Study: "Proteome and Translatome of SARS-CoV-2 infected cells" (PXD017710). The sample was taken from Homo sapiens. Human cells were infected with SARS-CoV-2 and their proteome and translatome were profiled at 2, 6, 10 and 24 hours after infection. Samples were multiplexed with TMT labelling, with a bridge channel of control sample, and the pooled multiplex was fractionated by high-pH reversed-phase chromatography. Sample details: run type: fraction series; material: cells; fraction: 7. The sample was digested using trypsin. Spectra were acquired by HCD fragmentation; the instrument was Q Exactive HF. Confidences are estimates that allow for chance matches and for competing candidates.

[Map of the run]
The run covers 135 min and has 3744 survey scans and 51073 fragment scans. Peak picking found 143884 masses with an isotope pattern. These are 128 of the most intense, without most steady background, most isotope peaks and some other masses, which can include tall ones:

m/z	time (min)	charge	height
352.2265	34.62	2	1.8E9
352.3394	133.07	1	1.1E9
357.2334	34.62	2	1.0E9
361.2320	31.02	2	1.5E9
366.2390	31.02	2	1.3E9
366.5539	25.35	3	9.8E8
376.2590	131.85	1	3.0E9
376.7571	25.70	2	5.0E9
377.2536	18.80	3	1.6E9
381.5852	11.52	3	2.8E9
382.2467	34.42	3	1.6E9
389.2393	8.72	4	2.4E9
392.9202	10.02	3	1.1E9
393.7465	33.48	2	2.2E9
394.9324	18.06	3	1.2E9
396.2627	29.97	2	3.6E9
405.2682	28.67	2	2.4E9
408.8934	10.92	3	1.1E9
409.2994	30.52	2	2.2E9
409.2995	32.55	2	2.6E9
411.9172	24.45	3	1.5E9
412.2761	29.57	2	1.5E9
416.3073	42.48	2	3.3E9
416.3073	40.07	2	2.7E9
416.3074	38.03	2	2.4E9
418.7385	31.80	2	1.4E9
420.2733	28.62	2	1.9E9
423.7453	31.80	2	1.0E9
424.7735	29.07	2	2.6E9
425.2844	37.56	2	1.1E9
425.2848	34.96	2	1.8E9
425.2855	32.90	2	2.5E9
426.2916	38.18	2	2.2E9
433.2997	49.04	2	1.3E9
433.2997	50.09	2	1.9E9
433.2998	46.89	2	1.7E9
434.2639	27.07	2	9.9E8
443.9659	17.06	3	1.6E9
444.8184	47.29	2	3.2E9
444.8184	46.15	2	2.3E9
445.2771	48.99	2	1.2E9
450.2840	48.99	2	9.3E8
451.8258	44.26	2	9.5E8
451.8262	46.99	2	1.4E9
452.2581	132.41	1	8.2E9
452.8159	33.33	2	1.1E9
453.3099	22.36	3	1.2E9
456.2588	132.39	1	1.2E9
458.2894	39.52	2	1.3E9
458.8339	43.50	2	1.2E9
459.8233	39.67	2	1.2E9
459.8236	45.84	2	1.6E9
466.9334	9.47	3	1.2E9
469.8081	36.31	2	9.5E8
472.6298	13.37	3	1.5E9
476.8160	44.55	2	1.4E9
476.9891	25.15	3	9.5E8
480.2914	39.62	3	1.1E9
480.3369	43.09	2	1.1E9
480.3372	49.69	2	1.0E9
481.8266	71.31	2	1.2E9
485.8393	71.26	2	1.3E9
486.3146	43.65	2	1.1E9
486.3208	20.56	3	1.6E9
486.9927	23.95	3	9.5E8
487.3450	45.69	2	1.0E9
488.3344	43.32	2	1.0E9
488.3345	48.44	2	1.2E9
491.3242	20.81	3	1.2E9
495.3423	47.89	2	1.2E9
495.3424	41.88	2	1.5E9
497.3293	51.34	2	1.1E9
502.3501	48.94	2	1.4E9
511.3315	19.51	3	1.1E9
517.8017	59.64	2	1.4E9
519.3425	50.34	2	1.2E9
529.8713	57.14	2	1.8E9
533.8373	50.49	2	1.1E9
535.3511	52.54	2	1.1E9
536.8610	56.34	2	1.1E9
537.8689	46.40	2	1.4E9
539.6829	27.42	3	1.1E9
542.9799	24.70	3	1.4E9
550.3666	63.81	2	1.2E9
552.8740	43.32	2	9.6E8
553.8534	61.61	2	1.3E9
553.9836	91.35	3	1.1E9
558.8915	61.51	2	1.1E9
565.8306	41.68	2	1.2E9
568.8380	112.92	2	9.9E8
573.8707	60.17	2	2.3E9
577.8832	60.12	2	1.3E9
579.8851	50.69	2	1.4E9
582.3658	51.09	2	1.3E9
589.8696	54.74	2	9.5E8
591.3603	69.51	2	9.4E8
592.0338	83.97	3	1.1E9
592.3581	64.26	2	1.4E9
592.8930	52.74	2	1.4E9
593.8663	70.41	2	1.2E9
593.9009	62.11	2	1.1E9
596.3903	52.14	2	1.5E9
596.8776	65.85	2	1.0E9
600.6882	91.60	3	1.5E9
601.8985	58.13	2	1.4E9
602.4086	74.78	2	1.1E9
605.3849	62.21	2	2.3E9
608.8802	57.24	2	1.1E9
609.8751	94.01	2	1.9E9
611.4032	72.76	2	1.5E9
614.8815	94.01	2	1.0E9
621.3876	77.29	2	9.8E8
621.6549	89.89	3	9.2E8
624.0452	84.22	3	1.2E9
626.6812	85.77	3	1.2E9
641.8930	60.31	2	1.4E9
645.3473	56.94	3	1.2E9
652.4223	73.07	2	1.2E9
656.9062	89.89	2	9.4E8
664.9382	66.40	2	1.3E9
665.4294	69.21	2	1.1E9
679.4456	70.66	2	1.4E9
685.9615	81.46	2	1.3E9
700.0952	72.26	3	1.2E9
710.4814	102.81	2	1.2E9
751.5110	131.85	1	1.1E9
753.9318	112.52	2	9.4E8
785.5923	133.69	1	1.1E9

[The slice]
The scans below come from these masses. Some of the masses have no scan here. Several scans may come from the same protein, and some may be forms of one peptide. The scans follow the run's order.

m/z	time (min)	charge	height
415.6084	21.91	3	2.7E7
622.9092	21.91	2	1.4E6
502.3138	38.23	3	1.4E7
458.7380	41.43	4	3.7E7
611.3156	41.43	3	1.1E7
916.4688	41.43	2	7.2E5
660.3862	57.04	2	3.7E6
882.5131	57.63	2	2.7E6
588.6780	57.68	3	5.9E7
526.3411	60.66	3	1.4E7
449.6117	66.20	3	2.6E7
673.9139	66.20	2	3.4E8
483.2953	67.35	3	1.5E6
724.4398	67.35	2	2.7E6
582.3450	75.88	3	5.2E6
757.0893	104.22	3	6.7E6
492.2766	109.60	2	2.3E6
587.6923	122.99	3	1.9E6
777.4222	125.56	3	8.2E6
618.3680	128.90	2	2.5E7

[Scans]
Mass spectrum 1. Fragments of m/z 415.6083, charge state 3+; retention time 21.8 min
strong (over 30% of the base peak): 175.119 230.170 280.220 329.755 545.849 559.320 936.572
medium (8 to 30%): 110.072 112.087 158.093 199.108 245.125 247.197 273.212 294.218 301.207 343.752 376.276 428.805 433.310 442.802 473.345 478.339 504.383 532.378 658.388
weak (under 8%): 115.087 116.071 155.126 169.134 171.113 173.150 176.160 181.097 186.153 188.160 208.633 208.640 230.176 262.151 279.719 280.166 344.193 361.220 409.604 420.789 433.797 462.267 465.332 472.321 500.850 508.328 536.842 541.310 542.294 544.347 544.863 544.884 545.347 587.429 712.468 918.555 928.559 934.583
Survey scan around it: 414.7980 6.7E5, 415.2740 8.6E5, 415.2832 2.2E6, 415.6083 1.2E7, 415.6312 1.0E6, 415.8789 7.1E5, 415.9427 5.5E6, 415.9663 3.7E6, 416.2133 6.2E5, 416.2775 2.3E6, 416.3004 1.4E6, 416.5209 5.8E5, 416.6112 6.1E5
Peaks accounted for: y1+ at 175.119, y2+ at 262.151, y3+ at 361.220, y4+ at 462.267, y5+ at 559.320, y5++ at 280.166, y6+ at 658.388, b1+ at 587.429, b1++ at 294.218, b2++ at 343.752, b4++ at 442.802, y1-NH3+ at 158.093, y2-NH3+ at 245.125, y3-NH3+ at 344.193, y5-H2O+ at 541.310, y5-NH3+ at 542.294, b4-H2O++ at 433.797, precursor-H2O+++ at 409.604, imm(R-NH3) at 112.087, intact tag at 230.170
Call: [TMT6plex]-K[TMT6plex]VPTVSR (0.99)

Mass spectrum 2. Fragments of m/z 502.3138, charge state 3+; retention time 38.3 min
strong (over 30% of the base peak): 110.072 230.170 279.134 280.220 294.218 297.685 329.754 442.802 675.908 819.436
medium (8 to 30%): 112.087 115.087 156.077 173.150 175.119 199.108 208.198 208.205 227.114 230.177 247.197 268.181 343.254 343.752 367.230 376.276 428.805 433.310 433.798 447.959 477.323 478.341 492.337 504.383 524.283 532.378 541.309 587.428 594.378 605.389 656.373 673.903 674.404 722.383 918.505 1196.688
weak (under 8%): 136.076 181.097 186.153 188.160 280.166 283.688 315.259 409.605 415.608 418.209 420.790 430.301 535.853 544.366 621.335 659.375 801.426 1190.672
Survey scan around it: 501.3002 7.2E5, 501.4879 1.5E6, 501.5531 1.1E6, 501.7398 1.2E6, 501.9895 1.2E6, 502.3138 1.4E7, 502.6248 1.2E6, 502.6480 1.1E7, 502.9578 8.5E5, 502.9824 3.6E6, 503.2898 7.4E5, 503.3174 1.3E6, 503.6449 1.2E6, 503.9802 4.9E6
Compared with scan 1, this peptide measures about 260.12 Da heavier. Recurring here: that scan's b1+, b1++, b2++ and b4++. Moved by the same mass: scan 1's y3+ to 621.335 (y5+ here), y4+ to 722.383 (y6+ here), y5+ to 819.436 (y7+ here), y6+ to 918.505 (y8+ here).
Peaks accounted for: y2+ at 279.134, y5+ at 621.335, y6+ at 722.383, y7+ at 819.436, y8+ at 918.505, b1+ at 587.428, b1++ at 294.218, b2++ at 343.752, b4++ at 442.802, b5++ at 492.337, b6++ at 535.853, y3-NH3+ at 418.209, y7-H2O+ at 801.426, b4-H2O++ at 433.798, b7-NH3++ at 605.389, int(PTVSR) at 541.309, imm(R-NH3) at 112.087, imm(Y) at 136.076, intact tag at 230.170
Call: [TMT6plex]-K[TMT6plex]VPTVSRPY (0.99)

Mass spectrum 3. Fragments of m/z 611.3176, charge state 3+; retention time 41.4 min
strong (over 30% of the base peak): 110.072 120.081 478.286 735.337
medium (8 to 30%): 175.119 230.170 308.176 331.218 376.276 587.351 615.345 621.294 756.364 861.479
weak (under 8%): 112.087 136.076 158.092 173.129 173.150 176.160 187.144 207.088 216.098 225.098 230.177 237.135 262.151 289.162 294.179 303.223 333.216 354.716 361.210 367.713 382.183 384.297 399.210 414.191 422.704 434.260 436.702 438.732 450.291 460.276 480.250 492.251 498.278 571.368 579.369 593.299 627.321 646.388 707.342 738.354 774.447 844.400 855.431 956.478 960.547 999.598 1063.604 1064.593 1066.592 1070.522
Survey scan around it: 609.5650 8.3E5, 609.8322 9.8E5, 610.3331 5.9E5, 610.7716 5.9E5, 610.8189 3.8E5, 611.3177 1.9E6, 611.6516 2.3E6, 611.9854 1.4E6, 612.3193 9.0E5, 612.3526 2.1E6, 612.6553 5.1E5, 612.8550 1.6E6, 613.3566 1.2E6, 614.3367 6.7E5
Peaks accounted for: y1+ at 175.119, y2+ at 262.151, y3+ at 399.210, y4+ at 498.278, y5+ at 627.321, y6+ at 756.364, y7+ at 855.431, y8+ at 956.478, y9+ at 1070.522, b1+ at 331.218, b2+ at 478.286, b3+ at 615.345, b3++ at 308.176, b5++ at 438.732, y1-NH3+ at 158.092, y3-NH3+ at 382.183, y6-H2O+ at 738.354, b2-H2O+ at 460.276, b6-H2O++ at 480.250, a1+ at 303.223, a2+ at 450.291, a3+ at 587.351, int(HS-H2O) at 207.088, int(NT) at 216.098, int(HS) at 225.098, int(VH) at 237.135, imm(H) at 110.072, imm(R-NH3) at 112.087, imm(F) at 120.081, intact tag at 230.170
Call: [TMT6plex]-TFHFNTVEEVHSR (0.99)

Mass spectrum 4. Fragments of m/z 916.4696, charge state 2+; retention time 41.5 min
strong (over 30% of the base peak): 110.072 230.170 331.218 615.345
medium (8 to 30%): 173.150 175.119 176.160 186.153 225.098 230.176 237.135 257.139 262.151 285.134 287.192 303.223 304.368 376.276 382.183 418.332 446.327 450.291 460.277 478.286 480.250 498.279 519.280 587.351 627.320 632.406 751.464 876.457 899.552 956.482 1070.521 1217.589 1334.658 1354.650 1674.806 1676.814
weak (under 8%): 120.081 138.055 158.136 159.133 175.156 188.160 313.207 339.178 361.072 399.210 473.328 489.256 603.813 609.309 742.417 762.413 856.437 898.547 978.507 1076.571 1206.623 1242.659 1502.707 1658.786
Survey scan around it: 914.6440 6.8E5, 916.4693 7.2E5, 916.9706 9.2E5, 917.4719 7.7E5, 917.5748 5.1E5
Same neutral mass as scan 3, at another charge and at about the same time. Recurring here: scan 3's b3+, y1+, y2+, y3+, y4+, y5+, y8+ and y9+.
Peaks accounted for: y1+ at 175.119, y2+ at 262.151, y3+ at 399.210, y4+ at 498.279, y5+ at 627.320, y8+ at 956.482, y9+ at 1070.521, y10+ at 1217.589, y11+ at 1354.650, b1+ at 331.218, b2+ at 478.286, b3+ at 615.345, b4+ at 762.413, b5+ at 876.457, b6++ at 489.256, b7+ at 1076.571, b9+ at 1334.658, y3-NH3+ at 382.183, b2-H2O+ at 460.277, b6-H2O++ at 480.250, a1+ at 303.223, a2+ at 450.291, a3+ at 587.351, int(HS) at 225.098, int(VH) at 237.135, int(FH-CO) at 257.139, int(FH) at 285.134, imm(H) at 110.072, imm(F) at 120.081, intact tag at 230.170
Call: [TMT6plex]-TFHFNTVEEVHSR (0.99)

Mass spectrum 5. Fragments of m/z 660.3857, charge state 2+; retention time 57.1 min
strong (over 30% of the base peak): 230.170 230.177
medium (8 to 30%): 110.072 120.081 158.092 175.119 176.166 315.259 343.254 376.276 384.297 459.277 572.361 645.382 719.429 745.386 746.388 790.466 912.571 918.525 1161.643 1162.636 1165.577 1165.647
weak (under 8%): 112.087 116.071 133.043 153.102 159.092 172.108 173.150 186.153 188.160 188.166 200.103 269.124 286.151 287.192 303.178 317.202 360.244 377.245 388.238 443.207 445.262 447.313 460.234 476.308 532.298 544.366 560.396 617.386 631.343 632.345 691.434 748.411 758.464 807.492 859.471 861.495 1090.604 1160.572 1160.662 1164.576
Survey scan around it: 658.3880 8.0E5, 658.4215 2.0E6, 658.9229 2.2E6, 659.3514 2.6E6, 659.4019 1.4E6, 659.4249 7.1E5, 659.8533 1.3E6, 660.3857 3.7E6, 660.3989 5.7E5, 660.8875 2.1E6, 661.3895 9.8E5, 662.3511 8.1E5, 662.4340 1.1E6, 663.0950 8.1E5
Peaks accounted for: y1+ at 175.119, y2+ at 303.178, y6+ at 748.411, y7+ at 861.495, b1+ at 287.192, b2+ at 388.238, b3+ at 459.277, b4+ at 572.361, b5+ at 719.429, b6+ at 790.466, b7+ at 918.525, y1-NH3+ at 158.092, y2-NH3+ at 286.151, a2+ at 360.244, a4+ at 544.366, a5+ at 691.434, imm(R-NH3) at 112.087, imm(F) at 120.081, intact tag at 230.170
Call: [TMT6plex]-GTALFAQVQR (0.99)

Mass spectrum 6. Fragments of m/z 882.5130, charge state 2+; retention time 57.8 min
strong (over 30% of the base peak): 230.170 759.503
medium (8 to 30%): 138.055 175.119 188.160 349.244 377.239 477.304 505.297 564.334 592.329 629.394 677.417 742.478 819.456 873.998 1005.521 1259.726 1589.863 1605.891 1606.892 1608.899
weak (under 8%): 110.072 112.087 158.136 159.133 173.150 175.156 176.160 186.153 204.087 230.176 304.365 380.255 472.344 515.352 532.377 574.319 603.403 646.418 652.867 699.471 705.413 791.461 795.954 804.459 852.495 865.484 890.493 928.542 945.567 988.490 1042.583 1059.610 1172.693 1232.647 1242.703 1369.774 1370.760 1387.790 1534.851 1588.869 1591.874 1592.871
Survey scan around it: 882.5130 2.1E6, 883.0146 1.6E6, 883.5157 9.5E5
Peaks accounted for: y1+ at 175.119, y2+ at 532.377, y3+ at 646.418, y4+ at 759.503, y6+ at 945.567, y7+ at 1059.610, y8+ at 1172.693, y9+ at 1259.726, y10+ at 1387.790, b1+ at 377.239, b2+ at 505.297, b3+ at 592.329, b4+ at 705.413, b5+ at 819.456, b6+ at 890.493, b7+ at 1005.521, b9+ at 1232.647, y2-NH3+ at 515.352, y3-NH3+ at 629.394, y4-NH3+ at 742.478, y6-NH3+ at 928.542, y7-NH3+ at 1042.583, y9-NH3+ at 1242.703, y10-H2O+ at 1369.774, y10-NH3+ at 1370.760, b3-H2O+ at 574.319, b7-NH3+ at 988.490, a1+ at 349.244, a2+ at 477.304, a3+ at 564.334, a4+ at 677.417, a5+ at 791.461, precursor-NH3++ at 873.998, imm(R-NH3) at 112.087, intact tag at 230.170
Call: [TMT6plex]-FQSLNADINK[TMT6plex]R (0.99)

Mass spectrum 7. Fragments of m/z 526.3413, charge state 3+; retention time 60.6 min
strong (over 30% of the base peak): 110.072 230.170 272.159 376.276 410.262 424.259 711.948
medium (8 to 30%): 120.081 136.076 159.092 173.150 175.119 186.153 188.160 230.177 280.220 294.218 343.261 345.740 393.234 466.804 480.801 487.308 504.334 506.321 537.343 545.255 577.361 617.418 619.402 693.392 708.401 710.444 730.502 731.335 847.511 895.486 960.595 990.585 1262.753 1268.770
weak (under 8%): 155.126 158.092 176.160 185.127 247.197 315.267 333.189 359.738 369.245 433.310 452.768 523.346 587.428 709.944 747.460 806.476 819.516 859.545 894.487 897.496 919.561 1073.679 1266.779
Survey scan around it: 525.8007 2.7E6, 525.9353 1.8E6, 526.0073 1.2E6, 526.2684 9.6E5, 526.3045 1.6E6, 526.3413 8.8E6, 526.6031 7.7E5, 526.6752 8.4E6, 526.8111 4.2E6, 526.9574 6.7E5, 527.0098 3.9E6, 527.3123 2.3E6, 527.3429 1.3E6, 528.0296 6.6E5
Peaks accounted for: y1+ at 376.276, y2+ at 504.334, y3+ at 617.418, y4+ at 730.502, y5+ at 859.545, y6+ at 990.585, b1+ at 587.428, b1++ at 294.218, b2++ at 359.738, b3+ at 847.511, b3++ at 424.259, b4+ at 960.595, b4++ at 480.801, b5+ at 1073.679, b5++ at 537.343, y2-NH3+ at 487.308, a3+ at 819.516, intact tag at 230.170
Call: [TMT6plex]-K[TMT6plex]MELLQK[TMT6plex] (0.99)

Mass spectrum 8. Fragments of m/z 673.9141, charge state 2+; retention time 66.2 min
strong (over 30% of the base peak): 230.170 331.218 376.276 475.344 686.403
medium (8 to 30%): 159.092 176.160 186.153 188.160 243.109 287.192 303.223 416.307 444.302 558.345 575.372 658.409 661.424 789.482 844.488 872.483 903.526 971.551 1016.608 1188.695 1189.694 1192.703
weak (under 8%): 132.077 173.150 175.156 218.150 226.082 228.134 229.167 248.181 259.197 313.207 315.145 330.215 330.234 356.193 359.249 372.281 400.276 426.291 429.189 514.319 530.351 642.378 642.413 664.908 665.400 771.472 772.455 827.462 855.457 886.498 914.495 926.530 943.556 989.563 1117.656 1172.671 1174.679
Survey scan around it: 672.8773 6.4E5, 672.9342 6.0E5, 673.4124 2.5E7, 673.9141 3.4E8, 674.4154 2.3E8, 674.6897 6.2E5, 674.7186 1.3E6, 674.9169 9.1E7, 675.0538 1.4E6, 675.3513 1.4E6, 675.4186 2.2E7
Peaks accounted for: y1+ at 376.276, y2+ at 475.344, y3+ at 661.424, y4+ at 789.482, y5+ at 903.526, y6+ at 1016.608, b1+ at 331.218, b2+ at 444.302, b3+ at 558.345, b4+ at 686.403, b5+ at 872.483, b6+ at 971.551, y1-NH3+ at 359.249, y4-H2O+ at 771.472, y4-NH3+ at 772.455, y5-NH3+ at 886.498, b2-H2O+ at 426.291, b5-NH3+ at 855.457, a1+ at 303.223, a2+ at 416.307, a3+ at 530.351, a4+ at 658.409, a5+ at 844.488, a6+ at 943.556, precursor-H2O++ at 664.908, precursor-NH3++ at 665.400, int(IN) at 228.134, int(NQ) at 243.109, int(QW) at 315.145, int(INQ) at 356.193, int(NQW) at 429.189, imm(W) at 159.092, intact tag at 230.170
Call: [TMT6plex]-TINQWVK[TMT6plex] (0.99)

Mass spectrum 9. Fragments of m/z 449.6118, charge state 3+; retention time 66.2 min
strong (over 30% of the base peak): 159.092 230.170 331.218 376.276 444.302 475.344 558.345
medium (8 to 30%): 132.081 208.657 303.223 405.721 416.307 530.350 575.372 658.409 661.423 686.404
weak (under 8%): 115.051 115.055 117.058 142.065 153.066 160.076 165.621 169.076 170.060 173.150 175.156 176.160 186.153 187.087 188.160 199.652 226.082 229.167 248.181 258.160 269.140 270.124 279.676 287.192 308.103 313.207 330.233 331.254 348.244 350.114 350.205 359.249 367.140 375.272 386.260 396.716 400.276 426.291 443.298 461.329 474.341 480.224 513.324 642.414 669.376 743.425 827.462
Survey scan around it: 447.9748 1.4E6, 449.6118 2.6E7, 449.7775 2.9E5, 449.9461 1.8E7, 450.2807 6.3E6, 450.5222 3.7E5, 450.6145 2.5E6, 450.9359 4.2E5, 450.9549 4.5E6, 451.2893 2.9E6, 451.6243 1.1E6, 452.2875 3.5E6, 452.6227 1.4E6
The same neutral mass as scan 8, in a different charge state and at about the same time. Shared peaks include that scan's b1+, b2+, b3+, b4+, y1+, y2+ and y3+.
Peaks accounted for: y1+ at 376.276, y2+ at 475.344, y3+ at 661.423, b1+ at 331.218, b2+ at 444.302, b3+ at 558.345, b4+ at 686.404, y1-NH3+ at 359.249, b2-H2O+ at 426.291, b4-NH3+ at 669.376, a1+ at 303.223, a2+ at 416.307, a3+ at 530.350, a4+ at 658.409, imm(W) at 159.092, intact tag at 230.170
Call: [TMT6plex]-TINQWVK[TMT6plex] (0.98)

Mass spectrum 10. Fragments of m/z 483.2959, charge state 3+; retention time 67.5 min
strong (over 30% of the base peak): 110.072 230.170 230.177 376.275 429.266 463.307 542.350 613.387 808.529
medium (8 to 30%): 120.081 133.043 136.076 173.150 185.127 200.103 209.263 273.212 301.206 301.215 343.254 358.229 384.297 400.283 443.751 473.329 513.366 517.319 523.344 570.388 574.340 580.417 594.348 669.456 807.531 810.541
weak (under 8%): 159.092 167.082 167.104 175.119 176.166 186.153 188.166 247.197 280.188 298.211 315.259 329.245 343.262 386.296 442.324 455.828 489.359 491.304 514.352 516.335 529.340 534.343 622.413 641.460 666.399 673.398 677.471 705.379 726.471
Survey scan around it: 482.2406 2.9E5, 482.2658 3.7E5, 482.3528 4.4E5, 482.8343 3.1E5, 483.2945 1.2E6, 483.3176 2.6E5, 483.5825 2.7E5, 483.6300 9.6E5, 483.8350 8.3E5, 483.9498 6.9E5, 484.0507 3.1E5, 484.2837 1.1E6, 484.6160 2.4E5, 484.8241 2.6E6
Peaks accounted for: y1+ at 376.275, y2+ at 463.307, y3+ at 594.348, b1+ at 358.229, b2+ at 429.266, b3+ at 542.350, b4+ at 613.387, b5+ at 726.471, y4-NH3+ at 705.379, a3+ at 514.352, int(LAL) at 298.211, intact tag at 230.170
Call: [TMT6plex]-QALALQMSK[TMT6plex] (0.99)

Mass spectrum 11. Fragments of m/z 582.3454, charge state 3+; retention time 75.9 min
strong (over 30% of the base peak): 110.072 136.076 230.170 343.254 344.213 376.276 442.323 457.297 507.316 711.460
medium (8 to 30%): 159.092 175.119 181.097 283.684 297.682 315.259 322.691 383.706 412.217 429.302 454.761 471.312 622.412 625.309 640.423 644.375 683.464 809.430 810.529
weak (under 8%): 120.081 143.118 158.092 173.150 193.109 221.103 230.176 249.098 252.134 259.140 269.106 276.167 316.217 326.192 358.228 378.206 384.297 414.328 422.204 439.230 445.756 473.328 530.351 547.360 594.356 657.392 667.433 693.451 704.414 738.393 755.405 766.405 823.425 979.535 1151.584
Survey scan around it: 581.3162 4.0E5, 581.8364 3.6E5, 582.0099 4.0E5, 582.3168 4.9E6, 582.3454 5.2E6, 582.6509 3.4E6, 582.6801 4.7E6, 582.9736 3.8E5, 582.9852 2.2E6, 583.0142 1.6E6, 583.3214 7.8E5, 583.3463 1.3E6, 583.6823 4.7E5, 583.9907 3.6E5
Peaks accounted for: y1+ at 376.276, y2+ at 507.316, y3+ at 644.375, y3++ at 322.691, b1+ at 343.254, b2+ at 442.323, b4+ at 640.423, b5+ at 711.460, b6+ at 810.529, y4-NH3+ at 755.405, y4-NH3++ at 378.206, b4-H2O+ at 622.412, b5-H2O+ at 693.451, a1+ at 315.259, a2+ at 414.328, a5+ at 683.464, int(HM) at 269.106, imm(H) at 110.072, imm(Y) at 136.076, intact tag at 230.170
Call: [TMT6plex]-LVPTAVYQHMK[TMT6plex] (0.99)

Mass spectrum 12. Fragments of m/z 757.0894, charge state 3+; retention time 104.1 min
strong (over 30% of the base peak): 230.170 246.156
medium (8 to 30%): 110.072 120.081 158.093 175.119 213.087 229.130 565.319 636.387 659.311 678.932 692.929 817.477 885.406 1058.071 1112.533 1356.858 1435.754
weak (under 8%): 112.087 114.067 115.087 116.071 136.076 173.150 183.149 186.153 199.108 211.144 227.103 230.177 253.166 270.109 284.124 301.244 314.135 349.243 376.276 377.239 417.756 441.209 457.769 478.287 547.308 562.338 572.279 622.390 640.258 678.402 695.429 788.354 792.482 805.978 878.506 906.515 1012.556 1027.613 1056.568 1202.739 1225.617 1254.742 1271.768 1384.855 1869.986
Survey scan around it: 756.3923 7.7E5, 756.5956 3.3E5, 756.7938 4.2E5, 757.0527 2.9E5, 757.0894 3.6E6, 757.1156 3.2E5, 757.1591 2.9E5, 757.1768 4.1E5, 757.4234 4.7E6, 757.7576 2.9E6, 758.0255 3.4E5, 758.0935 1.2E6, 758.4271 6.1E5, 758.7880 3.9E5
Peaks accounted for: y1+ at 175.119, y2+ at 246.156, y6+ at 572.279, y7+ at 659.311, y8+ at 788.354, y9+ at 885.406, y12+ at 1112.533, y13+ at 1225.617, y15+ at 1435.754, b1+ at 377.239, b2+ at 478.287, b3+ at 565.319, b4+ at 678.402, b5++ at 417.756, b10+ at 1271.768, b10++ at 636.387, b11+ at 1384.855, b11++ at 692.929, b13++ at 805.978, b16++ at 906.515, b18++ at 1012.556, y1-NH3+ at 158.093, y2-NH3+ at 229.130, y4-NH3+ at 441.209, b3-H2O+ at 547.308, b5-NH3+ at 817.477, b6-NH3++ at 457.769, b7-NH3+ at 1027.613, b10-NH3+ at 1254.742, a1+ at 349.243, a11+ at 1356.858, int(PL-CO) at 183.149, int(PE-CO) at 199.108, int(PL) at 211.144, int(PD) at 213.087, int(PE) at 227.103, int(GPD) at 270.109, int(PDA) at 284.124, int(PES) at 314.135, imm(R-NH3) at 112.087, imm(F) at 120.081, intact tag at 230.170
Call: [TMT6plex]-FTSLRPLLGGIPESGGPDAR (0.99)

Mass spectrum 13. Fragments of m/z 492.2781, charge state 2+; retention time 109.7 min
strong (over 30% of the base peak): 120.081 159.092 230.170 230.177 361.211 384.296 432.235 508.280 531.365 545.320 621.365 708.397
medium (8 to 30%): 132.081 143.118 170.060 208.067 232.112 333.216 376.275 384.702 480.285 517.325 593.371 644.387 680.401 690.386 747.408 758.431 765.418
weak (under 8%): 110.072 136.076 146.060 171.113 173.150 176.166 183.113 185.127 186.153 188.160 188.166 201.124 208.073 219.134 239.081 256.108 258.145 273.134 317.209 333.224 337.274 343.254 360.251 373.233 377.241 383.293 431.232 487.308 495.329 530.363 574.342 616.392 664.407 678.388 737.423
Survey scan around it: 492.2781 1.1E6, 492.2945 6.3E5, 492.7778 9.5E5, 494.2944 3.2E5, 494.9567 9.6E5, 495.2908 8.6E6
Peaks accounted for: y2+ at 219.134, b1+ at 361.211, b2+ at 508.280, b3+ at 621.365, b4+ at 708.397, b5+ at 765.418, y2-H2O+ at 201.124, y3-H2O+ at 258.145, b4-H2O+ at 690.386, b5-H2O+ at 747.408, a1+ at 333.216, a2+ at 480.285, a3+ at 593.371, a4+ at 680.401, a5+ at 737.423, imm(F) at 120.081, intact tag at 230.170
Call: [TMT6plex]-MFLSGLS (0.55)

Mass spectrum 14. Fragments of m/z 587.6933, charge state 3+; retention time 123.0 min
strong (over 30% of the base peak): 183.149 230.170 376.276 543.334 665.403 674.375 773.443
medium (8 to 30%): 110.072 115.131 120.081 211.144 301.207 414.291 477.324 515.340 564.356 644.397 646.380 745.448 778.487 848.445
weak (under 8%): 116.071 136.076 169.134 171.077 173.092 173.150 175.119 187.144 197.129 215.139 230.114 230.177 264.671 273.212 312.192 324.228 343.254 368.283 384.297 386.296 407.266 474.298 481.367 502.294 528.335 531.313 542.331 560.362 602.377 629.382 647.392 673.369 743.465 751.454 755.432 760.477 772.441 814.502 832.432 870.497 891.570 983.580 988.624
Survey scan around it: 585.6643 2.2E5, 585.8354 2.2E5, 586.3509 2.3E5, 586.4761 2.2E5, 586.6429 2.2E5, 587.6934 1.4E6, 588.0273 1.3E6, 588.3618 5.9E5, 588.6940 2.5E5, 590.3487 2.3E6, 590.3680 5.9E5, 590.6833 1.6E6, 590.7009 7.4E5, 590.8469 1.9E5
Peaks accounted for: y1+ at 376.276, y2+ at 477.324, y3+ at 564.356, y4+ at 665.403, y5+ at 778.487, y6+ at 891.570, y7+ at 988.624, b1+ at 301.207, b2+ at 414.291, b3+ at 543.334, b4+ at 674.375, b5+ at 773.443, b6+ at 870.497, b7+ at 983.580, y4-H2O+ at 647.392, y5-H2O+ at 760.477, b5-H2O+ at 755.432, a1+ at 273.212, a2+ at 386.296, a3+ at 515.340, a4+ at 646.380, a5+ at 745.448, int(VP-CO) at 169.134, int(PL-CO) at 183.149, int(LT-CO) at 187.144, int(VP) at 197.129, int(PL) at 211.144, int(LT) at 215.139, int(PLL) at 324.228, intact tag at 230.170
Call: [TMT6plex]-ALEMVPLLTSTK[TMT6plex] (0.99)

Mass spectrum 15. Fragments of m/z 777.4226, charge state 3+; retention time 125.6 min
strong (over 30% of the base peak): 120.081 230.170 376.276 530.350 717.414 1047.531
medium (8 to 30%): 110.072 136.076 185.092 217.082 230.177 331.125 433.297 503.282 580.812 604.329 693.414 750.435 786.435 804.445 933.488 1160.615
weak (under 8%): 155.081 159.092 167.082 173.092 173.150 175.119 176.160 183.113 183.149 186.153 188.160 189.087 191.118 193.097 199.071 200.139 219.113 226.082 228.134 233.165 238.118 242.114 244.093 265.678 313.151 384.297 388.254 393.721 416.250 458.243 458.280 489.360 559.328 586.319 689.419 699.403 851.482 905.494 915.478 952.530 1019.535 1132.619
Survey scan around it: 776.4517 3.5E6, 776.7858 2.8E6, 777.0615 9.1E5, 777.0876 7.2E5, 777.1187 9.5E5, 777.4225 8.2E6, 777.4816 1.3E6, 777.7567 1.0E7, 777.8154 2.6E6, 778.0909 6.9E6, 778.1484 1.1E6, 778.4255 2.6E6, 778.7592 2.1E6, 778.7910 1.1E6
Peaks accounted for: y1+ at 376.276, y2+ at 433.297, y3+ at 530.350, y3++ at 265.678, y4+ at 693.414, y5+ at 750.435, y6+ at 851.482, y7+ at 952.530, b1+ at 416.250, b2+ at 503.282, b3+ at 604.329, b4+ at 717.414, b5+ at 804.445, b6+ at 933.488, b7+ at 1047.531, b8+ at 1160.615, b3-H2O+ at 586.319, b4-H2O+ at 699.403, b5-H2O+ at 786.435, b6-H2O+ at 915.478, a1+ at 388.254, a4+ at 689.419, a6+ at 905.494, a7+ at 1019.535, a8+ at 1132.619, int(PG) at 155.081, int(AT) at 173.092, int(ST) at 189.087, int(FA-CO) at 191.118, int(SE-H2O) at 199.071, int(NL-CO) at 200.139, int(SE) at 217.082, int(FA) at 219.113, int(EN-H2O) at 226.082, int(NL) at 228.134, int(EN) at 244.093, int(SEN) at 331.125, imm(F) at 120.081, imm(Y) at 136.076, imm(W) at 159.092, intact tag at 230.170
Call: [TMT6plex]-WSTISENLFATTGYPGK[TMT6plex] (0.99)

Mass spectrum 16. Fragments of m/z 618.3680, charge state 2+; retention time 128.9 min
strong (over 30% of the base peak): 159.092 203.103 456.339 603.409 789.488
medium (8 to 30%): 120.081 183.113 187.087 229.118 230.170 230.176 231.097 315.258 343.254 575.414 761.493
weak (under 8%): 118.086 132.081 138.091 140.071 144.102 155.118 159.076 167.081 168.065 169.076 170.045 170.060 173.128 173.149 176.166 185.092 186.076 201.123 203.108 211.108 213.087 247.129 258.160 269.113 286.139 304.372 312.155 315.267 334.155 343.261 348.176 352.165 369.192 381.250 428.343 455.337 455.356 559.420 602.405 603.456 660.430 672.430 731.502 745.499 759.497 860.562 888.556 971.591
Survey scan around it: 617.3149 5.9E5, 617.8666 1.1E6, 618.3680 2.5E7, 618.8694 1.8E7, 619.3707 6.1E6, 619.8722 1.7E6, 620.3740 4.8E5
Peaks accounted for: y1+ at 118.086, y2+ at 247.129, y3+ at 348.176, b1+ at 343.254, b2+ at 456.339, b3+ at 603.409, b4+ at 789.488, b5+ at 888.556, y2-H2O+ at 229.118, b6-H2O+ at 971.591, a1+ at 315.258, a2+ at 428.343, a3+ at 575.414, a4+ at 761.493, a5+ at 860.562, int(VT-CO) at 173.128, int(VT-H2O) at 183.113, int(VT) at 201.123, int(TE-CO) at 203.103, int(TE-H2O) at 213.087, int(TE) at 231.097, int(FW) at 334.155, imm(F) at 120.081, imm(W) at 159.092, intact tag at 230.170
Call: [TMT6plex]-LLFWVTEV (0.99)

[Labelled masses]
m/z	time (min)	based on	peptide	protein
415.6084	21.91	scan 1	[TMT6plex]-K[TMT6plex]VPTVSR	SEC22B
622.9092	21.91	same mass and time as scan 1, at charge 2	[TMT6plex]-K[TMT6plex]VPTVSR	SEC22B
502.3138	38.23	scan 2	[TMT6plex]-K[TMT6plex]VPTVSRPY	SEC22B
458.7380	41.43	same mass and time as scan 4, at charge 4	[TMT6plex]-TFHFNTVEEVHSR	SERPINB1
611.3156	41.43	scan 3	[TMT6plex]-TFHFNTVEEVHSR	SERPINB1
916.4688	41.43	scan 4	[TMT6plex]-TFHFNTVEEVHSR	SERPINB1
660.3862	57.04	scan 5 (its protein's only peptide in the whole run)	[TMT6plex]-GTALFAQVQR	RSAD1 (rests on one peptide)
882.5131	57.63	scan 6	[TMT6plex]-FQSLNADINK[TMT6plex]R	SERPINB1
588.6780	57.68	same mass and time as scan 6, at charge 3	[TMT6plex]-FQSLNADINK[TMT6plex]R	SERPINB1
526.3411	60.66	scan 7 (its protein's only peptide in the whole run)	[TMT6plex]-K[TMT6plex]MELLQK[TMT6plex]	ISY1 (rests on one peptide)
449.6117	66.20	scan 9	[TMT6plex]-TINQWVK[TMT6plex]	SERPINB1
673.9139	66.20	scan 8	[TMT6plex]-TINQWVK[TMT6plex]	SERPINB1
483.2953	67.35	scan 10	[TMT6plex]-QALALQMSK[TMT6plex]	KNTC1
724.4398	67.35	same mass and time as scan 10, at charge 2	[TMT6plex]-QALALQMSK[TMT6plex]	KNTC1
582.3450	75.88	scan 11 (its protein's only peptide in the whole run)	[TMT6plex]-LVPTAVYQHMK[TMT6plex]	PHIP (rests on one peptide)
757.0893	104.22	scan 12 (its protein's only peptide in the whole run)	[TMT6plex]-FTSLRPLLGGIPESGGPDAR	NRM (rests on one peptide)
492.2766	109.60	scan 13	[TMT6plex]-MFLSGLS (uncertain)	KNTC1, if the peptide is right
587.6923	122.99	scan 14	[TMT6plex]-ALEMVPLLTSTK[TMT6plex]	KNTC1
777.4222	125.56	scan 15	[TMT6plex]-WSTISENLFATTGYPGK[TMT6plex]	NUP37
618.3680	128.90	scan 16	[TMT6plex]-LLFWVTEV	NUP37

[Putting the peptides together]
- Scans 1 and 2: 2 peptides of Vesicle-trafficking protein SEC22b (SEC22B, O75396). These scans cover residues 102-110 of its 215 residues.
- Scans 3, 4, 6, 8 and 9: 3 peptides of Leukocyte elastase inhibitor (SERPINB1, P30740). These scans cover residues 57-80 and 131-137 of its 379 residues.
- Scans 10 and 14: 2 peptides of Kinetochore-associated protein 1 (KNTC1, P50748). These scans cover residues 1055-1063 and 1498-1509 of its 2209 residues. Scan 13 may belong here too.
- Scans 15 and 16: 2 peptides of Nucleoporin Nup37 (NUP37, Q8NFH4). These scans cover residues 259-275 and 319-326 of its 326 residues.